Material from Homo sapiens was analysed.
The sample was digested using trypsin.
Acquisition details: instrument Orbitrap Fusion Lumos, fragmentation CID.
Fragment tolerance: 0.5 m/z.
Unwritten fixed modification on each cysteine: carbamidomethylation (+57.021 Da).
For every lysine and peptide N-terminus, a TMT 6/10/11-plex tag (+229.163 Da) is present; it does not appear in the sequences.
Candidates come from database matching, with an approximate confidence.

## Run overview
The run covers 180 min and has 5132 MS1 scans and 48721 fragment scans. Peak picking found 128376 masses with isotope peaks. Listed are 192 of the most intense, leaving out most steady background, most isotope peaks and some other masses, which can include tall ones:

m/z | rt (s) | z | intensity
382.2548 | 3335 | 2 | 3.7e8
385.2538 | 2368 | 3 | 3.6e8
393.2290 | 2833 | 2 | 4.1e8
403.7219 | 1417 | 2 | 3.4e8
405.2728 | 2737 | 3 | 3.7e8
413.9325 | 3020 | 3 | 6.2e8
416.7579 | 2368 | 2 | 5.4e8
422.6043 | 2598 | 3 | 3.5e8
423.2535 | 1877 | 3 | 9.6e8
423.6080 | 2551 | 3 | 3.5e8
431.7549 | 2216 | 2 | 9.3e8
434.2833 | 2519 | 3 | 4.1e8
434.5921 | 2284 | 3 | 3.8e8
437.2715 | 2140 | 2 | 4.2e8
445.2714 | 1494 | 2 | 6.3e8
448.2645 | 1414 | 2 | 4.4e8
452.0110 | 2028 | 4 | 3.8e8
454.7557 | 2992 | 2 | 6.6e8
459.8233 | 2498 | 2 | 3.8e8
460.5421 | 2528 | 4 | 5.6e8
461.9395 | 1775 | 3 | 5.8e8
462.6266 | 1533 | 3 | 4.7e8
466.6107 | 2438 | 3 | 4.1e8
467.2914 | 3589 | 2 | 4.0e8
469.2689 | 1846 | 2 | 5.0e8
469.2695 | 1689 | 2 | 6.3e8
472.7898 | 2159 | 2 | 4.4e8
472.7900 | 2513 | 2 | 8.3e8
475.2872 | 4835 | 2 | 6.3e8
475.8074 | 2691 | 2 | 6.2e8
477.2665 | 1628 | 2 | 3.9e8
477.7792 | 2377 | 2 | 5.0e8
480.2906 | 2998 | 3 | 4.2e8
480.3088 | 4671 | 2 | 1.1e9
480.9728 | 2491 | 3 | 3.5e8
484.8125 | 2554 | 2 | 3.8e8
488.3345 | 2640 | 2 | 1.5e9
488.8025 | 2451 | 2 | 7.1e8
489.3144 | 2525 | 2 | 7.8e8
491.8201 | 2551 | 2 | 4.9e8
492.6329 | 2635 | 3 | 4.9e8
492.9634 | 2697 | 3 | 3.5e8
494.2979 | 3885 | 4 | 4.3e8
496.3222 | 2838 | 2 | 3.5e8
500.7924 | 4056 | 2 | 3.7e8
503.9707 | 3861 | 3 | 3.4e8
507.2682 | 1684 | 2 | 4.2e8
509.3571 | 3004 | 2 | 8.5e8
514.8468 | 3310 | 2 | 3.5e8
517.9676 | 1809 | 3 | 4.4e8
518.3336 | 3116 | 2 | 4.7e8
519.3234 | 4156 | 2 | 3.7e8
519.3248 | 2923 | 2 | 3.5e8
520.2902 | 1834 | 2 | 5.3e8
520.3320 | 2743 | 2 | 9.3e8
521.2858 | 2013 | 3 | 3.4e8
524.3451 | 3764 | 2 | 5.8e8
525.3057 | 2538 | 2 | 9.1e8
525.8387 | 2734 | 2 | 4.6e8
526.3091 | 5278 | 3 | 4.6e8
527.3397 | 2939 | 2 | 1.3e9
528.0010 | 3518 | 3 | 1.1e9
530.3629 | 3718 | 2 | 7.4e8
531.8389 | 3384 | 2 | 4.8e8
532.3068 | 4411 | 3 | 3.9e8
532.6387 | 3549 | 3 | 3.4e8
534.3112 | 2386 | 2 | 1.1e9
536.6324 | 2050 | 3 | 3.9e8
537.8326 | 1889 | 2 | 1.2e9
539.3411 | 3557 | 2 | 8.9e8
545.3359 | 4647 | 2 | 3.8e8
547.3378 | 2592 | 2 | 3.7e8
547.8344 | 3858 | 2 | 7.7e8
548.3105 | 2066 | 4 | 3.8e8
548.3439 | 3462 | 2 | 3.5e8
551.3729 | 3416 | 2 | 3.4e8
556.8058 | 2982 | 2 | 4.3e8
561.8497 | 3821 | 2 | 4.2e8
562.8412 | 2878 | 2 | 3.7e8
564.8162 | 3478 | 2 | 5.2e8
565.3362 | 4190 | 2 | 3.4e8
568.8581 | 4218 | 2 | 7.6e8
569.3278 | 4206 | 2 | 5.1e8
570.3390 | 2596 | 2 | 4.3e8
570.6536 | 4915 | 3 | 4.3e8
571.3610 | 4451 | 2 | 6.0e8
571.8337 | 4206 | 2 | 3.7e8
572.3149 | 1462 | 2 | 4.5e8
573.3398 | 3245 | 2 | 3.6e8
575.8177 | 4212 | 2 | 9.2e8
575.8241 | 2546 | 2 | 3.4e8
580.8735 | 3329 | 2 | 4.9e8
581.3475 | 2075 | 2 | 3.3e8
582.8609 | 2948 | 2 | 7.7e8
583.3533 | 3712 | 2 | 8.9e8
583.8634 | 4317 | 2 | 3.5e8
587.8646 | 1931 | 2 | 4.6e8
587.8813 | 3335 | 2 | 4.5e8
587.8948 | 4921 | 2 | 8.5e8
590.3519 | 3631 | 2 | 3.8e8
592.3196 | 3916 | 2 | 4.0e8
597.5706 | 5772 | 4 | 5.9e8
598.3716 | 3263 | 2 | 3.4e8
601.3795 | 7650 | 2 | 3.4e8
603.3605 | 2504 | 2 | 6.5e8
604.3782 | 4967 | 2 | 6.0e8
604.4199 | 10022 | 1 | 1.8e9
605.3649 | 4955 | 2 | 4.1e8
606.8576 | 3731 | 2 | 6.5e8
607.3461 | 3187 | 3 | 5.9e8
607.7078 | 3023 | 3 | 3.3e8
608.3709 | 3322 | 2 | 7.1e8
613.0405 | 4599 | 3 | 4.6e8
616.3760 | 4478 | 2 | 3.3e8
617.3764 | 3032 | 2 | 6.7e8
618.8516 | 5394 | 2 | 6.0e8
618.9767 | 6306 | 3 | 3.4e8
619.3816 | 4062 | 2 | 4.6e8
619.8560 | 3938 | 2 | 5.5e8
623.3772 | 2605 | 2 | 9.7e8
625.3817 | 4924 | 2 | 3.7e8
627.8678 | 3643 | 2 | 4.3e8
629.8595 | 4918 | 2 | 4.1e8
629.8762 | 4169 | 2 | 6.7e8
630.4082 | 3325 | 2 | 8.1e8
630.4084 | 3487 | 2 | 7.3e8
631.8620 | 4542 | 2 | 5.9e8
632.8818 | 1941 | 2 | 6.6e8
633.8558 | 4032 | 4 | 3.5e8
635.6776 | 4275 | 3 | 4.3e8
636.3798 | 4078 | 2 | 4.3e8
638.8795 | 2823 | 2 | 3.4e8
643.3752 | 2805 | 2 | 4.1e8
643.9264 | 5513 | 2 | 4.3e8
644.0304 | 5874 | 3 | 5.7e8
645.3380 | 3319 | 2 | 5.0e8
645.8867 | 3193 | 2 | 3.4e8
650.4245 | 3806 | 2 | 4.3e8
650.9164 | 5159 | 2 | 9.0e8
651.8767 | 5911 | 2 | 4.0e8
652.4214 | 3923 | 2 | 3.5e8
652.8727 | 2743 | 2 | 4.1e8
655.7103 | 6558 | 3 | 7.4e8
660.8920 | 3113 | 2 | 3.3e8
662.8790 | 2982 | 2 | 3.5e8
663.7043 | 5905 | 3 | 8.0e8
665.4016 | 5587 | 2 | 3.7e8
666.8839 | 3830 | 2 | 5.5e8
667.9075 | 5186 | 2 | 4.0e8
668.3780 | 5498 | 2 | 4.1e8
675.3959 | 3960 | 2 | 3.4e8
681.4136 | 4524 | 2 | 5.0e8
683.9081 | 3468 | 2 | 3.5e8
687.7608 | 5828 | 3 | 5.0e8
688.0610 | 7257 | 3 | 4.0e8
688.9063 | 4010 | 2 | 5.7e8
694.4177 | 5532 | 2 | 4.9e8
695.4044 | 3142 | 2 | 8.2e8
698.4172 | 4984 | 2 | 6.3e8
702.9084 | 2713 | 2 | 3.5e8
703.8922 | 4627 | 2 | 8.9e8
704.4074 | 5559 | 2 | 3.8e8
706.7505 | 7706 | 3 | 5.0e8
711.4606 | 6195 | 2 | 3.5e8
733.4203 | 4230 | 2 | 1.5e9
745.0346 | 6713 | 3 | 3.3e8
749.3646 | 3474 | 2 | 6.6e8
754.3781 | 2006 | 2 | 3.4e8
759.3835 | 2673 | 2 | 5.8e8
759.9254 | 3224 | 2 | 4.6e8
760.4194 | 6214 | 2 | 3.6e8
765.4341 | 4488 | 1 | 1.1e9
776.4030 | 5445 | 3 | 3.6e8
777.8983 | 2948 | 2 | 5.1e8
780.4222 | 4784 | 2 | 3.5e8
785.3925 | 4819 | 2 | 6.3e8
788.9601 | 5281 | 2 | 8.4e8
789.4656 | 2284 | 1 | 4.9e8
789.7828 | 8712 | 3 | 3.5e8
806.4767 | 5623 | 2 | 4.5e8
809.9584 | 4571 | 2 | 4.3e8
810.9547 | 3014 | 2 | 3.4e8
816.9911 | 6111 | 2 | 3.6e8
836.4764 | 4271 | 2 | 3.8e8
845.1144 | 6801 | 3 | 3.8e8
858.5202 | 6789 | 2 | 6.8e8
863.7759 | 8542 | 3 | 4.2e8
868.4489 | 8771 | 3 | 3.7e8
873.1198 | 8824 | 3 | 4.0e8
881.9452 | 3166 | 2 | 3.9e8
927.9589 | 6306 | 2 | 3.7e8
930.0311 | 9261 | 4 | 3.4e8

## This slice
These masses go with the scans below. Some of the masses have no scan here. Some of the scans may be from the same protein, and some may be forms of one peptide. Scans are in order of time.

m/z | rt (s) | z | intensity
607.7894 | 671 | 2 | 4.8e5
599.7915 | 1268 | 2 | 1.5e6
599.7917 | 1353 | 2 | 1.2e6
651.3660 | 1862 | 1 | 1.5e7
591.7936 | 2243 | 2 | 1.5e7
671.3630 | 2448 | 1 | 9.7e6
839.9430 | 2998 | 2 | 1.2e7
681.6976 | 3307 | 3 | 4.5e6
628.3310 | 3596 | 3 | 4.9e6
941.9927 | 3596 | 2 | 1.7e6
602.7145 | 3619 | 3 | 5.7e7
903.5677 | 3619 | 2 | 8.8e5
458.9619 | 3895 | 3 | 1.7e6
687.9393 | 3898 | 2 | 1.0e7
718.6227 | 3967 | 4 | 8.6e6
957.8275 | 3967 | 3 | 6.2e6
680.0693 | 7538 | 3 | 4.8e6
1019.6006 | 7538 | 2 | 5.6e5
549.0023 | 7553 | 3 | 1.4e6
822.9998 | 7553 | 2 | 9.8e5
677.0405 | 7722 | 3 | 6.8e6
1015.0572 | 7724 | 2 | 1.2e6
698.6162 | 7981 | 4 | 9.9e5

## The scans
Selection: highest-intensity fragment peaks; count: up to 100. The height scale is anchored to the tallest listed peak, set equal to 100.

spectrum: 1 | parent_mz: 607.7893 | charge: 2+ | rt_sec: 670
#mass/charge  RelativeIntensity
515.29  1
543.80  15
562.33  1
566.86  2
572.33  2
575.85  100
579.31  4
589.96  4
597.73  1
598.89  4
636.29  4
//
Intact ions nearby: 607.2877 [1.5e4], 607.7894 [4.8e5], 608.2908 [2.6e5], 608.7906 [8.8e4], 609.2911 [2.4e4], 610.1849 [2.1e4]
Marked peaks: y5 (636.29), b3 (579.31), parent-H2O 2+ (598.89)
Interpretation: SM[Oxidation]DNM[Oxidation]TVR (0.60)
Protein: Adrenodoxin, mitochondrial (FDX1, P10109), if the peptide is right

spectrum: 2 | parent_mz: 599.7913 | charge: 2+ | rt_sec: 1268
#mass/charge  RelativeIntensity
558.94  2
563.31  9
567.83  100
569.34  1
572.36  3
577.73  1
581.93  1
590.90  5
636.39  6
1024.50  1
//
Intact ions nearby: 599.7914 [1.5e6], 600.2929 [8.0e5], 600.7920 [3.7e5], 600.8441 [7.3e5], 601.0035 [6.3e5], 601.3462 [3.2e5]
Marked peaks: y5 (636.39), b3 (563.31), b7 (1024.50), parent-H2O 2+ (590.90)
Interpretation: SMDNM[Oxidation]TVR (0.90)
Protein: Adrenodoxin, mitochondrial (FDX1, P10109)

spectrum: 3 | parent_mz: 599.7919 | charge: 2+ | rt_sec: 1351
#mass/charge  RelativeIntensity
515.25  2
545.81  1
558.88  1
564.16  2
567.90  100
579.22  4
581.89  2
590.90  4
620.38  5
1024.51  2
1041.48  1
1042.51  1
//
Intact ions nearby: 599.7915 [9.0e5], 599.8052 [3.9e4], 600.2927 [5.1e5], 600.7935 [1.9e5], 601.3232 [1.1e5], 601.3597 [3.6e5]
Marked peaks: y5 (620.38), b3 (579.22), b7 (1024.51), parent-H2O 2+ (590.90)
Interpretation: SM[Oxidation]DNMTVR (0.90)
Protein: Adrenodoxin, mitochondrial (FDX1, P10109)

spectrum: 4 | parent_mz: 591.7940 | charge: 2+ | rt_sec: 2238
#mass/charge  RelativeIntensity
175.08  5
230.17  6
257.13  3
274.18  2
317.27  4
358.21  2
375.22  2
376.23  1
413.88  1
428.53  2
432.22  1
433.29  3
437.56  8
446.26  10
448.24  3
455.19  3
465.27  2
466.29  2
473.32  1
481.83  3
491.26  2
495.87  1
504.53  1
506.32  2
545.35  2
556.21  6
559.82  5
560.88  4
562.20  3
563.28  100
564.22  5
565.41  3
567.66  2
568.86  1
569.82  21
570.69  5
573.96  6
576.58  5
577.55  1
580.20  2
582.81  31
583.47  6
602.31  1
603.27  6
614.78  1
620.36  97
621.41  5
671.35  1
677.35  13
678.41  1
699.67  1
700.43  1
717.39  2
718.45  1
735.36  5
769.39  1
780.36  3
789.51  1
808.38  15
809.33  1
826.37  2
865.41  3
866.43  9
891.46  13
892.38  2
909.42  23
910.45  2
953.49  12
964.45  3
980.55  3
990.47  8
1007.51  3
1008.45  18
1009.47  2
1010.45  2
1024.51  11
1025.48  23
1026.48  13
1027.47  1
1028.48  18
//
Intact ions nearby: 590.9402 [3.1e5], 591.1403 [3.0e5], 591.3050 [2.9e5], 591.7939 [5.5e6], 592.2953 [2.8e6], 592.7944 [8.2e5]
Compared with scan 2, this peptide measures about 15.99 Da lighter. Recurring here: that scan's b3. Moved by the same mass: that scan's b7 to 1008.45, y5 to 620.36.
Marked peaks: y1 (175.08), y2 (274.18), y4 (506.32), y5 (620.36), y6 (735.36), y7 (866.43), b1 (317.27), b2 (448.24), b3 (563.28), b4 (677.35), b5 (808.38), b6 (909.42), b7 (1008.45), y2-NH3 (257.13), y3-NH3 (358.21), y5-NH3 (603.27), b6-H2O (891.46), b7-H2O (990.47), a5 (780.36), a7 (980.55), parent-H2O 2+ (582.81), b3 iso1 (564.22), y5 iso1 (621.41), b4 iso1 (678.41), b5 iso1 (809.33), b6 iso1 (910.45), b7 iso1 (1009.47)
Interpretation: SMDNMTVR (0.99)
Protein: Adrenodoxin, mitochondrial (FDX1, P10109)

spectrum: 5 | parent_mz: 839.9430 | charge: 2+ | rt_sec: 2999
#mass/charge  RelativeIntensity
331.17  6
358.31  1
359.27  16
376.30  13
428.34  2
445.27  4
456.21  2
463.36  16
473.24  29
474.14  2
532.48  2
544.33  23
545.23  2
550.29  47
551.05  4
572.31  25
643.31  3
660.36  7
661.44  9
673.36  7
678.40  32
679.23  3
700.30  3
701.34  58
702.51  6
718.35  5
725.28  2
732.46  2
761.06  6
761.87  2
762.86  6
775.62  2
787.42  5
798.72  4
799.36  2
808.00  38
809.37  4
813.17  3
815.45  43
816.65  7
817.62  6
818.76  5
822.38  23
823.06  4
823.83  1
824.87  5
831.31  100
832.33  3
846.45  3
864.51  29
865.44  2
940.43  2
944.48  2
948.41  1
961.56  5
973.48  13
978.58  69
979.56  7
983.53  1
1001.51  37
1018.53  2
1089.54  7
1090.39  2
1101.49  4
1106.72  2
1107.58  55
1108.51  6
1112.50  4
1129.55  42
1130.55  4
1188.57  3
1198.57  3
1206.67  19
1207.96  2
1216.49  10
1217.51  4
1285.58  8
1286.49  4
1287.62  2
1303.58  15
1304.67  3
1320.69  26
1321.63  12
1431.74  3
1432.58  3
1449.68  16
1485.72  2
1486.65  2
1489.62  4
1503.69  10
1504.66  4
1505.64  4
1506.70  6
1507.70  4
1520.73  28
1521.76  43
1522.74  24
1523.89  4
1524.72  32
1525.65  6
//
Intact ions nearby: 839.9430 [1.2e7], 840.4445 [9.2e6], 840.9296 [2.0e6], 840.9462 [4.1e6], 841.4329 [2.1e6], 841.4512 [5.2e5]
Marked peaks: y1 (376.30), y2 (463.36), y3 (550.29), y4 (678.40), y5 (864.51), y6 (978.58), y7 (1107.58), y8 (1206.67), y9 (1320.69), b1 (359.27), b2 (473.24), b3 (572.31), b4 (701.34), b5 (815.45), b6 (1001.51), b7 (1129.55), b8 (1216.49), b9 (1303.58), y1-H2O (358.31), y4-H2O (660.36), y5-H2O (846.45), y6-NH3 (961.56), y7-H2O (1089.54), b2-NH3 (456.21), b6-H2O (983.53), b7-NH3 (1112.50), b8-H2O (1198.57), b9-H2O (1285.58), a1 (331.17), a3 (544.33), a4 (673.36), a5 (787.42), a6 (973.48), parent-H2O 2+ (831.31), b2 iso1 (474.14), y4 iso1 (679.23), b4 iso1 (702.51), b5 iso1 (816.65), y5 iso1 (865.44), y6 iso1 (979.56), y7-H2O iso1 (1090.39), y7 iso1 (1108.51), b7 iso1 (1130.55), b8 iso1 (1217.51), b9-H2O iso1 (1286.49), b9 iso1 (1304.67), y9 iso1 (1321.63)
Interpretation: ENVENWQSSK (0.99)
Protein: Pre-mRNA cleavage complex 2 protein Pcf11 (PCF11, O94913)

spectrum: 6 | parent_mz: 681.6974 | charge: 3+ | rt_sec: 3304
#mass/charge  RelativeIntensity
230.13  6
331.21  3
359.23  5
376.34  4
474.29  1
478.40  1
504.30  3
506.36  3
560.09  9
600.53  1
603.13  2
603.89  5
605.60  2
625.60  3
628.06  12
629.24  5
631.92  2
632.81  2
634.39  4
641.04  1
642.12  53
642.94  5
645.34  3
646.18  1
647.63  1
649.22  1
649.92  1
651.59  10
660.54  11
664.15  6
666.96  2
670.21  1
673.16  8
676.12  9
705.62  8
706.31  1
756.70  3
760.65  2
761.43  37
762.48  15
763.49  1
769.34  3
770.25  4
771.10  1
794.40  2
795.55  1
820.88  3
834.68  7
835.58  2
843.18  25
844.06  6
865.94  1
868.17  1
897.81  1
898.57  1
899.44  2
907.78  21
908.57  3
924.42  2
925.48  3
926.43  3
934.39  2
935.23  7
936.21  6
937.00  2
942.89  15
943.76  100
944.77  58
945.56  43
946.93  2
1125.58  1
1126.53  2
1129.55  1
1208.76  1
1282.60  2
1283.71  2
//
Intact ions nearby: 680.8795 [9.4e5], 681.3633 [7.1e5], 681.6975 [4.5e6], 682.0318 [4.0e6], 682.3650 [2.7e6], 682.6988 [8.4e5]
Marked peaks: y1 (376.34), y2 (504.30), y4 (761.43), y5 2+ (560.09), y6 2+ (625.60), y7 2+ (705.62), y8 2+ (769.34), y9 2+ (843.18), b2 (506.36), b3 (634.39), b4 (794.40), b5 (925.48), b6 2+ (642.12), a1 (331.21), parent-H2O 3+ (676.12), y4 iso1 (762.48), b4 iso1 (795.55)
Interpretation: EFQCMKPCQK (0.99)
Protein: NFX1-type zinc finger-containing protein 1 (ZNFX1, Q9P2E3)

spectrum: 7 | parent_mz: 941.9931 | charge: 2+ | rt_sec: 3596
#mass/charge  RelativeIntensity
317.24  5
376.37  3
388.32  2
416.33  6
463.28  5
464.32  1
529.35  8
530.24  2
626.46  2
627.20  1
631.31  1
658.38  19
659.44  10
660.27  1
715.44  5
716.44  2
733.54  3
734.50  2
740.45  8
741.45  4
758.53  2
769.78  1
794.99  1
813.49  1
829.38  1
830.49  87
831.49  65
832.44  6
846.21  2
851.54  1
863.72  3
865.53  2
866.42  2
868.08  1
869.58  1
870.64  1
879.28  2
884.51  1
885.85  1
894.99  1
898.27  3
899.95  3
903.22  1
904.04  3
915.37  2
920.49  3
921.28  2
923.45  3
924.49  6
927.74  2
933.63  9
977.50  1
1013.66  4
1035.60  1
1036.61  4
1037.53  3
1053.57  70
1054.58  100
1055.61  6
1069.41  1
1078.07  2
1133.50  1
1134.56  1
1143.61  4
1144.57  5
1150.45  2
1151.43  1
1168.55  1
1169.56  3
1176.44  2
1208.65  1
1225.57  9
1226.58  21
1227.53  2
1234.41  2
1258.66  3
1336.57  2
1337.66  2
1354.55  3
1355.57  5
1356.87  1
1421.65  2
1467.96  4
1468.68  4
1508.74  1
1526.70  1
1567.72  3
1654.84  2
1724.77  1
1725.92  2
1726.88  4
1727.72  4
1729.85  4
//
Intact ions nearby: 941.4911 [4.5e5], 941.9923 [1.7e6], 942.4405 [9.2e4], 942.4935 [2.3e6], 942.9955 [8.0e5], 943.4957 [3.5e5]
Marked peaks: y1 (376.37), y2 (463.28), y4 (740.45), y7 (1053.57), y9 (1225.57), y10 (1354.55), b1 (317.24), b2 (416.33), b3 (529.35), b4 (658.38), b5 (715.44), b6 (830.49), b9 (1143.61), y7-NH3 (1036.61), y2 iso1 (464.32), b3 iso1 (530.24), b4 iso1 (659.44), b5 iso1 (716.44), y4 iso1 (741.45), y7-NH3 iso1 (1037.53)
Interpretation: SVLEGDPSENYSK (0.99)
Protein: DNA mismatch repair protein Msh6 (MSH6, P52701)

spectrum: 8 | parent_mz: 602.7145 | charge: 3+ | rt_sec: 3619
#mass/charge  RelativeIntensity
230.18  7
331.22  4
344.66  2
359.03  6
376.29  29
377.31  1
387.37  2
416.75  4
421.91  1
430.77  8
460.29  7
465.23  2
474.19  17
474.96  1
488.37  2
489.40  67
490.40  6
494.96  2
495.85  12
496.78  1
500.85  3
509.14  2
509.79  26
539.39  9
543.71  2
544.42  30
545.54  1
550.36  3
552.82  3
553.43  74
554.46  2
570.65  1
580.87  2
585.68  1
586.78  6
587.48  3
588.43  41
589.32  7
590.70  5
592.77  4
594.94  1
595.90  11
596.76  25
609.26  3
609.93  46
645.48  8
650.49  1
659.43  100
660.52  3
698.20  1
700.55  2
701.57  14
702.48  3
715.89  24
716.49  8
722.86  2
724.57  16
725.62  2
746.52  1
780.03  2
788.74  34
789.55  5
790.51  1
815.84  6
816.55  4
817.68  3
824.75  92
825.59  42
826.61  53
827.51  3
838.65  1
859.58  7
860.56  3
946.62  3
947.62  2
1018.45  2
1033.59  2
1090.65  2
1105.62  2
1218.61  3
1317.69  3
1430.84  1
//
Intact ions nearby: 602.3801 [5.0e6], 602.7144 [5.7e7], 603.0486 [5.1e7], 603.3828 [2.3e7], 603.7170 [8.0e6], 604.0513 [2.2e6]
Marked peaks: y1 (376.29), y2 (489.40), y3 (588.43), y4 (701.57), y5 (788.74), y6 (859.58), y7 (946.62), y8 (1033.59), y9 (1090.65), y10 2+ (724.57), b2 (716.49), b4 (860.56), b6 2+ (509.79), b7 (1105.62), b7 2+ (553.43), b8 (1218.61), b8 2+ (609.93), b9 (1317.69), b9 2+ (659.43), b10 (1430.84), b6-H2O 2+ (500.85), b7-H2O 2+ (544.42), a1 (331.22), b5 2+ or y7 2+ (474.19), parent-H2O 3+ (596.76), y1 iso1 (377.31), y2 iso1 (490.40), y3 iso1 (589.32), y4 iso1 (702.48), y5 iso1 (789.55)
Interpretation: EKGSSASLVLK (0.99)
Protein: Solute carrier family 25 member 3 (SLC25A3, Q00325)

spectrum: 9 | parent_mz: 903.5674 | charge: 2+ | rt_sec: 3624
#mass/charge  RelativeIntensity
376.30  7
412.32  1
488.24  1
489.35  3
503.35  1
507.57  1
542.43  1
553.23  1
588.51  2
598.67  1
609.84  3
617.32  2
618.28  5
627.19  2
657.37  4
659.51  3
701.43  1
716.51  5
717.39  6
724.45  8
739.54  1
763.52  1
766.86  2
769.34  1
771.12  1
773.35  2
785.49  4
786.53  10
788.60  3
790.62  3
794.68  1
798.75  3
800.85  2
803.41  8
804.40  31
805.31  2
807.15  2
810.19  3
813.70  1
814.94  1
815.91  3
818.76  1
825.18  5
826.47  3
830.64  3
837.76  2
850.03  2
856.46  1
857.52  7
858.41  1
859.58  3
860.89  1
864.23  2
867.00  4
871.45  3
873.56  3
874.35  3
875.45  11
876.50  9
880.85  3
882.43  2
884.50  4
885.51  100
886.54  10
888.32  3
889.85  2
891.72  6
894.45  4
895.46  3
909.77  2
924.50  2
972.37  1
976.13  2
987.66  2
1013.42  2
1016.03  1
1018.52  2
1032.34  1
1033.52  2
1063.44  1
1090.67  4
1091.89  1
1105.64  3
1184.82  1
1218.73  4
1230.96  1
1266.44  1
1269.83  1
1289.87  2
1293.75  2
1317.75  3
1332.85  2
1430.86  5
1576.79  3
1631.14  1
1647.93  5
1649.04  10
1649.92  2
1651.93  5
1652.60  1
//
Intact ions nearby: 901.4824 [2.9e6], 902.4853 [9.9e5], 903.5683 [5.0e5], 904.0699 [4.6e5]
The same neutral mass as scan 8, in a different charge state and at about the same time. The peaks in common include that scan's b10, y1, y2, y3, y5, y6, y9 and y10 2+.
Marked peaks: y1 (376.30), y2 (489.35), y3 (588.51), y5 (788.60), y6 (859.58), y9 (1090.67), y10 2+ (724.45), b2 (716.51), b6 (1018.52), b7 (1105.64), b8 (1218.73), b9 (1317.75), b10 (1430.86)
Interpretation: EKGSSASLVLK (0.90)
Protein: Solute carrier family 25 member 3 (SLC25A3, Q00325)

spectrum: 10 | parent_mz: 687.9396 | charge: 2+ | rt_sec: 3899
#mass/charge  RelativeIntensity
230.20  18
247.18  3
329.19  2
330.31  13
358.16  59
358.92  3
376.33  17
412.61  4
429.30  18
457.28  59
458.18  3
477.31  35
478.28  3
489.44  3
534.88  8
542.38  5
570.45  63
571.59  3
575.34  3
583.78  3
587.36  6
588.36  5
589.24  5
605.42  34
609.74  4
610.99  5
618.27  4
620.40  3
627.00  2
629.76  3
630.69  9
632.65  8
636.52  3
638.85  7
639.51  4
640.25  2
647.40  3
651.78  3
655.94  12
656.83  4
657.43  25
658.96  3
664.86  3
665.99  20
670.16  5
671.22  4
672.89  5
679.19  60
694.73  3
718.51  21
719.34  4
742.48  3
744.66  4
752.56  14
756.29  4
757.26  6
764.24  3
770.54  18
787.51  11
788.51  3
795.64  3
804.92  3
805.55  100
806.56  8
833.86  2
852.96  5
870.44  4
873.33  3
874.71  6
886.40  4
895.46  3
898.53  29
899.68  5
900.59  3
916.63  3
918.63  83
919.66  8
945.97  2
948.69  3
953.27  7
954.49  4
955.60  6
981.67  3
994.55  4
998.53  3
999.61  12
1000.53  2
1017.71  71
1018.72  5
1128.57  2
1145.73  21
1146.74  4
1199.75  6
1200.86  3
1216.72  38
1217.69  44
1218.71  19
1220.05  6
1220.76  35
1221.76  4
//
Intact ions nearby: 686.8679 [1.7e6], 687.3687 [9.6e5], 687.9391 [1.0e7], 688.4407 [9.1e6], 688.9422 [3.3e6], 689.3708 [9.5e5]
Marked peaks: y1 (376.33), y2 (477.31), y3 (605.42), y4 (718.51), y5 (805.55), y6 (918.63), y7 (1017.71), b1 (358.16), b2 (457.28), b3 (570.45), b4 (657.43), b5 (770.54), b6 (898.53), b7 (999.61), y5-H2O (787.51), b4-H2O (639.51), b5-H2O (752.56), b7-H2O (981.67), a1 (330.31), a2 (429.30), a3 (542.38), parent-H2O 2+ (679.19), b2 iso1 (458.18), y2 iso1 (478.28), b3 iso1 (571.59), y4 iso1 (719.34), y5 iso1 (806.56), b6 iso1 (899.68), y6 iso1 (919.66), b7 iso1 (1000.53), y7 iso1 (1018.72)
Interpretation: QVISLQTK (0.99)
Protein: DNA mismatch repair protein Msh6 (MSH6, P52701)

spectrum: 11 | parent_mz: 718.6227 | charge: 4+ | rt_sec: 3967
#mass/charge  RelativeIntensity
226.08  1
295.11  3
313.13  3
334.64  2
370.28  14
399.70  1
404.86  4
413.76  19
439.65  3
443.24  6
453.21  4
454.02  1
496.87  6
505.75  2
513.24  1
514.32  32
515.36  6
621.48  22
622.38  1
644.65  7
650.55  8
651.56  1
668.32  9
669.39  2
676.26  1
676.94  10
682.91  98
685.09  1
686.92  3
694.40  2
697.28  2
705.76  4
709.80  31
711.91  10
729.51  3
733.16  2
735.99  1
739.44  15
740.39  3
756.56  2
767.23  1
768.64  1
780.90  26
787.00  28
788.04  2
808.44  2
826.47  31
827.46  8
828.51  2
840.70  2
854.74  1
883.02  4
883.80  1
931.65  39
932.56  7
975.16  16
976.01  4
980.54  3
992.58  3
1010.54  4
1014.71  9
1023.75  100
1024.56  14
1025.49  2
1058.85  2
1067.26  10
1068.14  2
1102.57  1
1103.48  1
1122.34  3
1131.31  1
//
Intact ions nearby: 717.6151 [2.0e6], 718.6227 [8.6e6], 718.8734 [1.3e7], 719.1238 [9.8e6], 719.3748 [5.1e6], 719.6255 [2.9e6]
Marked peaks: y18 2+ (883.02), y19 2+ (931.65), y19 3+ (621.48), y20 2+ (975.16), y20 3+ (650.55), y21 2+ (1023.75), y21 3+ (682.91), y22 2+ (1067.26), y22 3+ (711.91), y25 3+ (787.00), b3 (443.24), b4 (514.32), b6 (668.32), b7 (739.44), b7 2+ (370.28), b8 (826.47), b8 2+ (413.76), b10 (1010.54), y21-H2O 2+ (1014.71), b10-H2O (992.58), b4 iso1 (515.36), b6 iso1 (669.39), b7 iso1 (740.39), b8 iso1 (827.46)
Interpretation: AAAAPGASPSPGGDAAWSEAGPGPRPLAR (0.99)
Protein: DNA mismatch repair protein Msh6 (MSH6, P52701)

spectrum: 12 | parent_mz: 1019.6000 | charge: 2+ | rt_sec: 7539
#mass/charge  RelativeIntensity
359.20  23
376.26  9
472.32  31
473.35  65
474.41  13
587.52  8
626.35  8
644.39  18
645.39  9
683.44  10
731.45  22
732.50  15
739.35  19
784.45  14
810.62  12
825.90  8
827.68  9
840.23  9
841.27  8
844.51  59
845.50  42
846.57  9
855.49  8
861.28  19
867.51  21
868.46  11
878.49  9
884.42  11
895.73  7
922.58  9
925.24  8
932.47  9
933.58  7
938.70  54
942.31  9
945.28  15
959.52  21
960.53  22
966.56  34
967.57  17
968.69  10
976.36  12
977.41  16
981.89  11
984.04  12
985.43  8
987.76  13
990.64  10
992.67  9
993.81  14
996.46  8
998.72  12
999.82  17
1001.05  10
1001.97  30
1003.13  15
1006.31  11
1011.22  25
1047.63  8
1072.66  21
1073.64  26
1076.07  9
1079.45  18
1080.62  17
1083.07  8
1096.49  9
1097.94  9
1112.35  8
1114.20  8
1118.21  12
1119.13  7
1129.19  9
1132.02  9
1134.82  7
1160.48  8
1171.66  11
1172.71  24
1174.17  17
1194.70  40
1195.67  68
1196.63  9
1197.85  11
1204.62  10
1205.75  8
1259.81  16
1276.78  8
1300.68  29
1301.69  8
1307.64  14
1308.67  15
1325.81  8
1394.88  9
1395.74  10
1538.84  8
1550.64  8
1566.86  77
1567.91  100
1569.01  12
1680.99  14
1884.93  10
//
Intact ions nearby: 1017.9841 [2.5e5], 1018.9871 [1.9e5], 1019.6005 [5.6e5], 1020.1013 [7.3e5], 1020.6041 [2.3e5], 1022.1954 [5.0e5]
Marked peaks: y1 (376.26), y2 (473.35), y3 (587.52), y4 (644.39), y5 (731.45), y6 (844.51), y7 (959.52), y8 (1072.66), y9 (1171.66), y13 (1566.86), b1 (359.20), b2 (472.32), b4 (626.35), b5 (739.35), b6 (867.51), b7 (966.56), b9 (1194.70), b10 (1307.64), b11 (1394.88), y2 iso1 (474.41), y4 iso1 (645.39), b6 iso1 (868.46), b7 iso1 (967.57)
Interpretation: ELPGLQVLDLSGNPK (0.99)
Protein: Tsukushi (TSKU, Q8WUA8)

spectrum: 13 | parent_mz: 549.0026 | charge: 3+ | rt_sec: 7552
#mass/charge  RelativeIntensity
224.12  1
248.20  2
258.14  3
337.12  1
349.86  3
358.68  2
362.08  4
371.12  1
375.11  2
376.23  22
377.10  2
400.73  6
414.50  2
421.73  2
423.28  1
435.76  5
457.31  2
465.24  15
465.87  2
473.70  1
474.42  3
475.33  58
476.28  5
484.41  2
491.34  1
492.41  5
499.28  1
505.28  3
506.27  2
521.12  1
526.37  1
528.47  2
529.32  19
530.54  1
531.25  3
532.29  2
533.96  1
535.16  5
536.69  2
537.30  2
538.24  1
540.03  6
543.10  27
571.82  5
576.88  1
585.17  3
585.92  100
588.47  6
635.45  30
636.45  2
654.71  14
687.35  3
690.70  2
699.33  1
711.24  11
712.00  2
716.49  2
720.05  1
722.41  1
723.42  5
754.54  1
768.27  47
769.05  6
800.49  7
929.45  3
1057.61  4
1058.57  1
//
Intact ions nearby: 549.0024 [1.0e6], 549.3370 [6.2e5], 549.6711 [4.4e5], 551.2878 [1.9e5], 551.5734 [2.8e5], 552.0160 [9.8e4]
Marked peaks: y1 (376.23), y2 (475.33), y3 (588.47), b5 (687.35), b6 (800.49), b6 2+ (400.73), b7 (929.45), b7 2+ (465.24), b8 (1057.61), b8 2+ (529.32), b9 2+ (585.92), b10 2+ (635.45), y2-H2O (457.31), parent-H2O 3+ (543.10), y1 iso1 (377.10), y2 iso1 (476.28), b8 iso1 (1058.57)
Interpretation: SAADLLEQIVK (0.99)
Protein: Uncharacterized protein C12orf60 (C12orf60, Q5U649)

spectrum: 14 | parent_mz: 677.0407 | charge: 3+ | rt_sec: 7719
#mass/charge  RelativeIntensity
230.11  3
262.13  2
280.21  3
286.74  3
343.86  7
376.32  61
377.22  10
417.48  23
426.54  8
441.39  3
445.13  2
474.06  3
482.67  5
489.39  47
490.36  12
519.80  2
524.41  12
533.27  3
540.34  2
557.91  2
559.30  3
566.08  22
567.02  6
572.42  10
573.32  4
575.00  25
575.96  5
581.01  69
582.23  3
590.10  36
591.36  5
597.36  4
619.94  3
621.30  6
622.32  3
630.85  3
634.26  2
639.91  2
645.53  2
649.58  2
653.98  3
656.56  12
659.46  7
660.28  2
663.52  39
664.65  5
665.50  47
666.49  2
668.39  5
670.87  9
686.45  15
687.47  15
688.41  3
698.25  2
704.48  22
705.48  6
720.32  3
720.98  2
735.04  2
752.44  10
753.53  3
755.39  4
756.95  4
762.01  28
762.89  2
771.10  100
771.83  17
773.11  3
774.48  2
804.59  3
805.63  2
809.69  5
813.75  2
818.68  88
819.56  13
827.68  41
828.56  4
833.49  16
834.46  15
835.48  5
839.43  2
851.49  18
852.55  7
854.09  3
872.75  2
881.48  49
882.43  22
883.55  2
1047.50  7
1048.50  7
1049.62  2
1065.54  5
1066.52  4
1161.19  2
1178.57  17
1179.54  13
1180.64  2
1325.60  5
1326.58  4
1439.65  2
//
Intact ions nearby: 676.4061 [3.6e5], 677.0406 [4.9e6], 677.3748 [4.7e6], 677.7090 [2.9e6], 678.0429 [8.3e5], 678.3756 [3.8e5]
Marked peaks: y1 (376.32), y2 (489.39), y4 (704.48), y5 (851.49), y5 2+ (426.54), y8 2+ (575.00), b3 (621.30), b4 (752.44), b5 (881.48), b7 (1065.54), b7 2+ (533.27), b8 (1178.57), b8 2+ (590.10), b9 (1325.60), b9 2+ (663.52), b10 (1439.65), b11 2+ (771.10), b12 2+ (827.68), y3-H2O (572.42), y4-H2O (686.45), y4-NH3 (687.47), y5-H2O (833.49), y8-H2O 2+ (566.08), b7-H2O (1047.50), b7-H2O 2+ (524.41), b8-H2O 2+ (581.01), b12-H2O 2+ (818.68), y1 iso1 (377.22), y2 iso1 (490.36), y3-H2O iso1 (573.32), y4-NH3 iso1 (688.41), y4 iso1 (705.48), b4 iso1 (753.53), y5 iso1 (852.55), b5 iso1 (882.43), b8 iso1 (1179.54), b9 iso1 (1326.58)
Interpretation: DYIMEPSIFNTLK (0.99)
Protein: Negative elongation factor C/D (NELFCD, Q8IXH7)

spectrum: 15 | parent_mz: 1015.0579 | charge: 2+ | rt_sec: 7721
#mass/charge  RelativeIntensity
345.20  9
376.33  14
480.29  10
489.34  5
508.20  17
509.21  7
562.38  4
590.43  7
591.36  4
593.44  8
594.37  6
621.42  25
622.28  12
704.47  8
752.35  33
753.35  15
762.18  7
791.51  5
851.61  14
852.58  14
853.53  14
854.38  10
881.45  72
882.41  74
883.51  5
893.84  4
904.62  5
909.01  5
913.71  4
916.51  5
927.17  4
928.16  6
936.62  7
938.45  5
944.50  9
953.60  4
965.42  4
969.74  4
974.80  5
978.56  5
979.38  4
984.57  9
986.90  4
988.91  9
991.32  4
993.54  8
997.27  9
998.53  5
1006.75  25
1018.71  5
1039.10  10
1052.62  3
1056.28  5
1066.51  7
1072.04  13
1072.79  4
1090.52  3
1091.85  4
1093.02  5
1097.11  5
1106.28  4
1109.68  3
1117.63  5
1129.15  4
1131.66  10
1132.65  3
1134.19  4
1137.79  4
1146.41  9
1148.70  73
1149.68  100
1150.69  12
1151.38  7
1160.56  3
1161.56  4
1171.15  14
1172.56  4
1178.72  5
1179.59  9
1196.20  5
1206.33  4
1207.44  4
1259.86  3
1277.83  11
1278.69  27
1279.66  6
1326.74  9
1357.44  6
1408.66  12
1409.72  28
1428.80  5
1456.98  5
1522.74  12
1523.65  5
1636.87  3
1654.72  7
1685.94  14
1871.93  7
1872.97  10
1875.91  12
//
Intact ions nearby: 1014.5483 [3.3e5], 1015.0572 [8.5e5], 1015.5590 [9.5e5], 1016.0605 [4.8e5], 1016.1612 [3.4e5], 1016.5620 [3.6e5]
The same neutral mass as scan 14, at another charge and at about the same time. Recurring here: that scan's b3, b4, b5, b8, y1, y2, y4 and y5.
Marked peaks: y1 (376.33), y2 (489.34), y3 (590.43), y4 (704.47), y5 (851.61), y8 (1148.70), y9 (1277.83), y10 (1408.66), b1 (345.20), b2 (508.20), b3 (621.42), b4 (752.35), b5 (881.45), b6 (978.56), b8 (1178.72), y8-NH3 (1131.66), y9-H2O (1259.86), b8-H2O (1160.56), b11-H2O (1522.74), b12-NH3 (1636.87), a2 (480.29), a3 (593.44), a5 (853.53), b2 iso1 (509.21), y3 iso1 (591.36), b3 iso1 (622.28), b4 iso1 (753.35), y8-NH3 iso1 (1132.65)
Interpretation: DYIMEPSIFNTLK (0.98)
Protein: Negative elongation factor C/D (NELFCD, Q8IXH7)

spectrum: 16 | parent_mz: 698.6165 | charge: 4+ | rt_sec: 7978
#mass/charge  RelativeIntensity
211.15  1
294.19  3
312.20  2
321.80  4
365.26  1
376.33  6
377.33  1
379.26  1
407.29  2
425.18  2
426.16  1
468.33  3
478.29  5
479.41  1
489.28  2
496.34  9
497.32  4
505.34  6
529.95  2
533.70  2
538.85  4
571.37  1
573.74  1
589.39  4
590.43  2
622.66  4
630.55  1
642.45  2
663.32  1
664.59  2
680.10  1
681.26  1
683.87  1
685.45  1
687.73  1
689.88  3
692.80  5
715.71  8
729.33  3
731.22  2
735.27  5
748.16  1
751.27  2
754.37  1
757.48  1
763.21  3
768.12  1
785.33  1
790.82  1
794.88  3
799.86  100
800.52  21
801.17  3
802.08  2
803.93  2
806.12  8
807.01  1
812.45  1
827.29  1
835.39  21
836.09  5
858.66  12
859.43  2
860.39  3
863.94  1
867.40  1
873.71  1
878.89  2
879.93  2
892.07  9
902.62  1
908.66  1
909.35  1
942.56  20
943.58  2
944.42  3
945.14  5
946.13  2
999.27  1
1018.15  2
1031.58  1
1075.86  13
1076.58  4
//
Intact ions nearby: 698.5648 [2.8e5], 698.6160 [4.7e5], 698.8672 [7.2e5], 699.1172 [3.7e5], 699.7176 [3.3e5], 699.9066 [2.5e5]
Marked peaks: y1 (376.33), y2 (505.34), y3 (642.45), y3 2+ (321.80), y7 (1076.58), y7 2+ (538.85), y16 3+ (735.27), b3 (589.39), b11 2+ (801.17), b12 2+ (858.66), b16 2+ (1075.86), y18-H2O 3+ (799.86), y18 3+ or b18 3+ (806.12), b3 iso1 (590.43)
Interpretation: FPDLTVELNRWDTAFDHEK (0.99)
Protein: DNA mismatch repair protein Msh6 (MSH6, P52701)

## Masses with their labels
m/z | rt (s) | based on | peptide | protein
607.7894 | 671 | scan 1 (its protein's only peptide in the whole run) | SM[Oxidation]DNM[Oxidation]TVR (uncertain) | FDX1, if the peptide is right (rests on one peptide)
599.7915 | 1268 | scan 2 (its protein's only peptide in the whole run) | SMDNM[Oxidation]TVR | FDX1 (rests on one peptide)
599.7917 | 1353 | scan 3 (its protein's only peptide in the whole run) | SM[Oxidation]DNMTVR | FDX1 (rests on one peptide)
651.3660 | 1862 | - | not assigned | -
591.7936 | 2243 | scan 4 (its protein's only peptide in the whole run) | SMDNMTVR | FDX1 (rests on one peptide)
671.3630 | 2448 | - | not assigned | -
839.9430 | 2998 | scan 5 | ENVENWQSSK | PCF11
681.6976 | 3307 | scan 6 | EFQCMKPCQK | ZNFX1
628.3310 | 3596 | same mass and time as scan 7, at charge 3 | SVLEGDPSENYSK | MSH6
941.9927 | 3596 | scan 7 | SVLEGDPSENYSK | MSH6
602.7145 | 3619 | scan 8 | EKGSSASLVLK | SLC25A3
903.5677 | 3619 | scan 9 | EKGSSASLVLK | SLC25A3
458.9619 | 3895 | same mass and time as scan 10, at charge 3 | QVISLQTK | MSH6
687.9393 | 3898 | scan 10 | QVISLQTK | MSH6
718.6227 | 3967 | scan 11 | AAAAPGASPSPGGDAAWSEAGPGPRPLAR | MSH6
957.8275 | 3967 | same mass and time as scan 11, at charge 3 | AAAAPGASPSPGGDAAWSEAGPGPRPLAR | MSH6
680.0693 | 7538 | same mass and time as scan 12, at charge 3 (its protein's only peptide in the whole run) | ELPGLQVLDLSGNPK | TSKU (rests on one peptide)
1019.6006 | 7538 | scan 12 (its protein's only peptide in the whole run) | ELPGLQVLDLSGNPK | TSKU (rests on one peptide)
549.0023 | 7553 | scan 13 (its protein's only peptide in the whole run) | SAADLLEQIVK | C12orf60 (rests on one peptide)
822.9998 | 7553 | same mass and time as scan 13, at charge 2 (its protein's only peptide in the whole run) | SAADLLEQIVK | C12orf60 (rests on one peptide)
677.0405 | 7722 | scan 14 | DYIMEPSIFNTLK | NELFCD
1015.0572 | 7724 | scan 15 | DYIMEPSIFNTLK | NELFCD
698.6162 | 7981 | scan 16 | FPDLTVELNRWDTAFDHEK | MSH6

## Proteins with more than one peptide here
- Scans 7, 10, 11 and 16: 4 peptides of DNA mismatch repair protein Msh6 (MSH6, P52701). These scans cover residues 34-62, 525-537, 889-896 and 902-920 of its 1360 residues.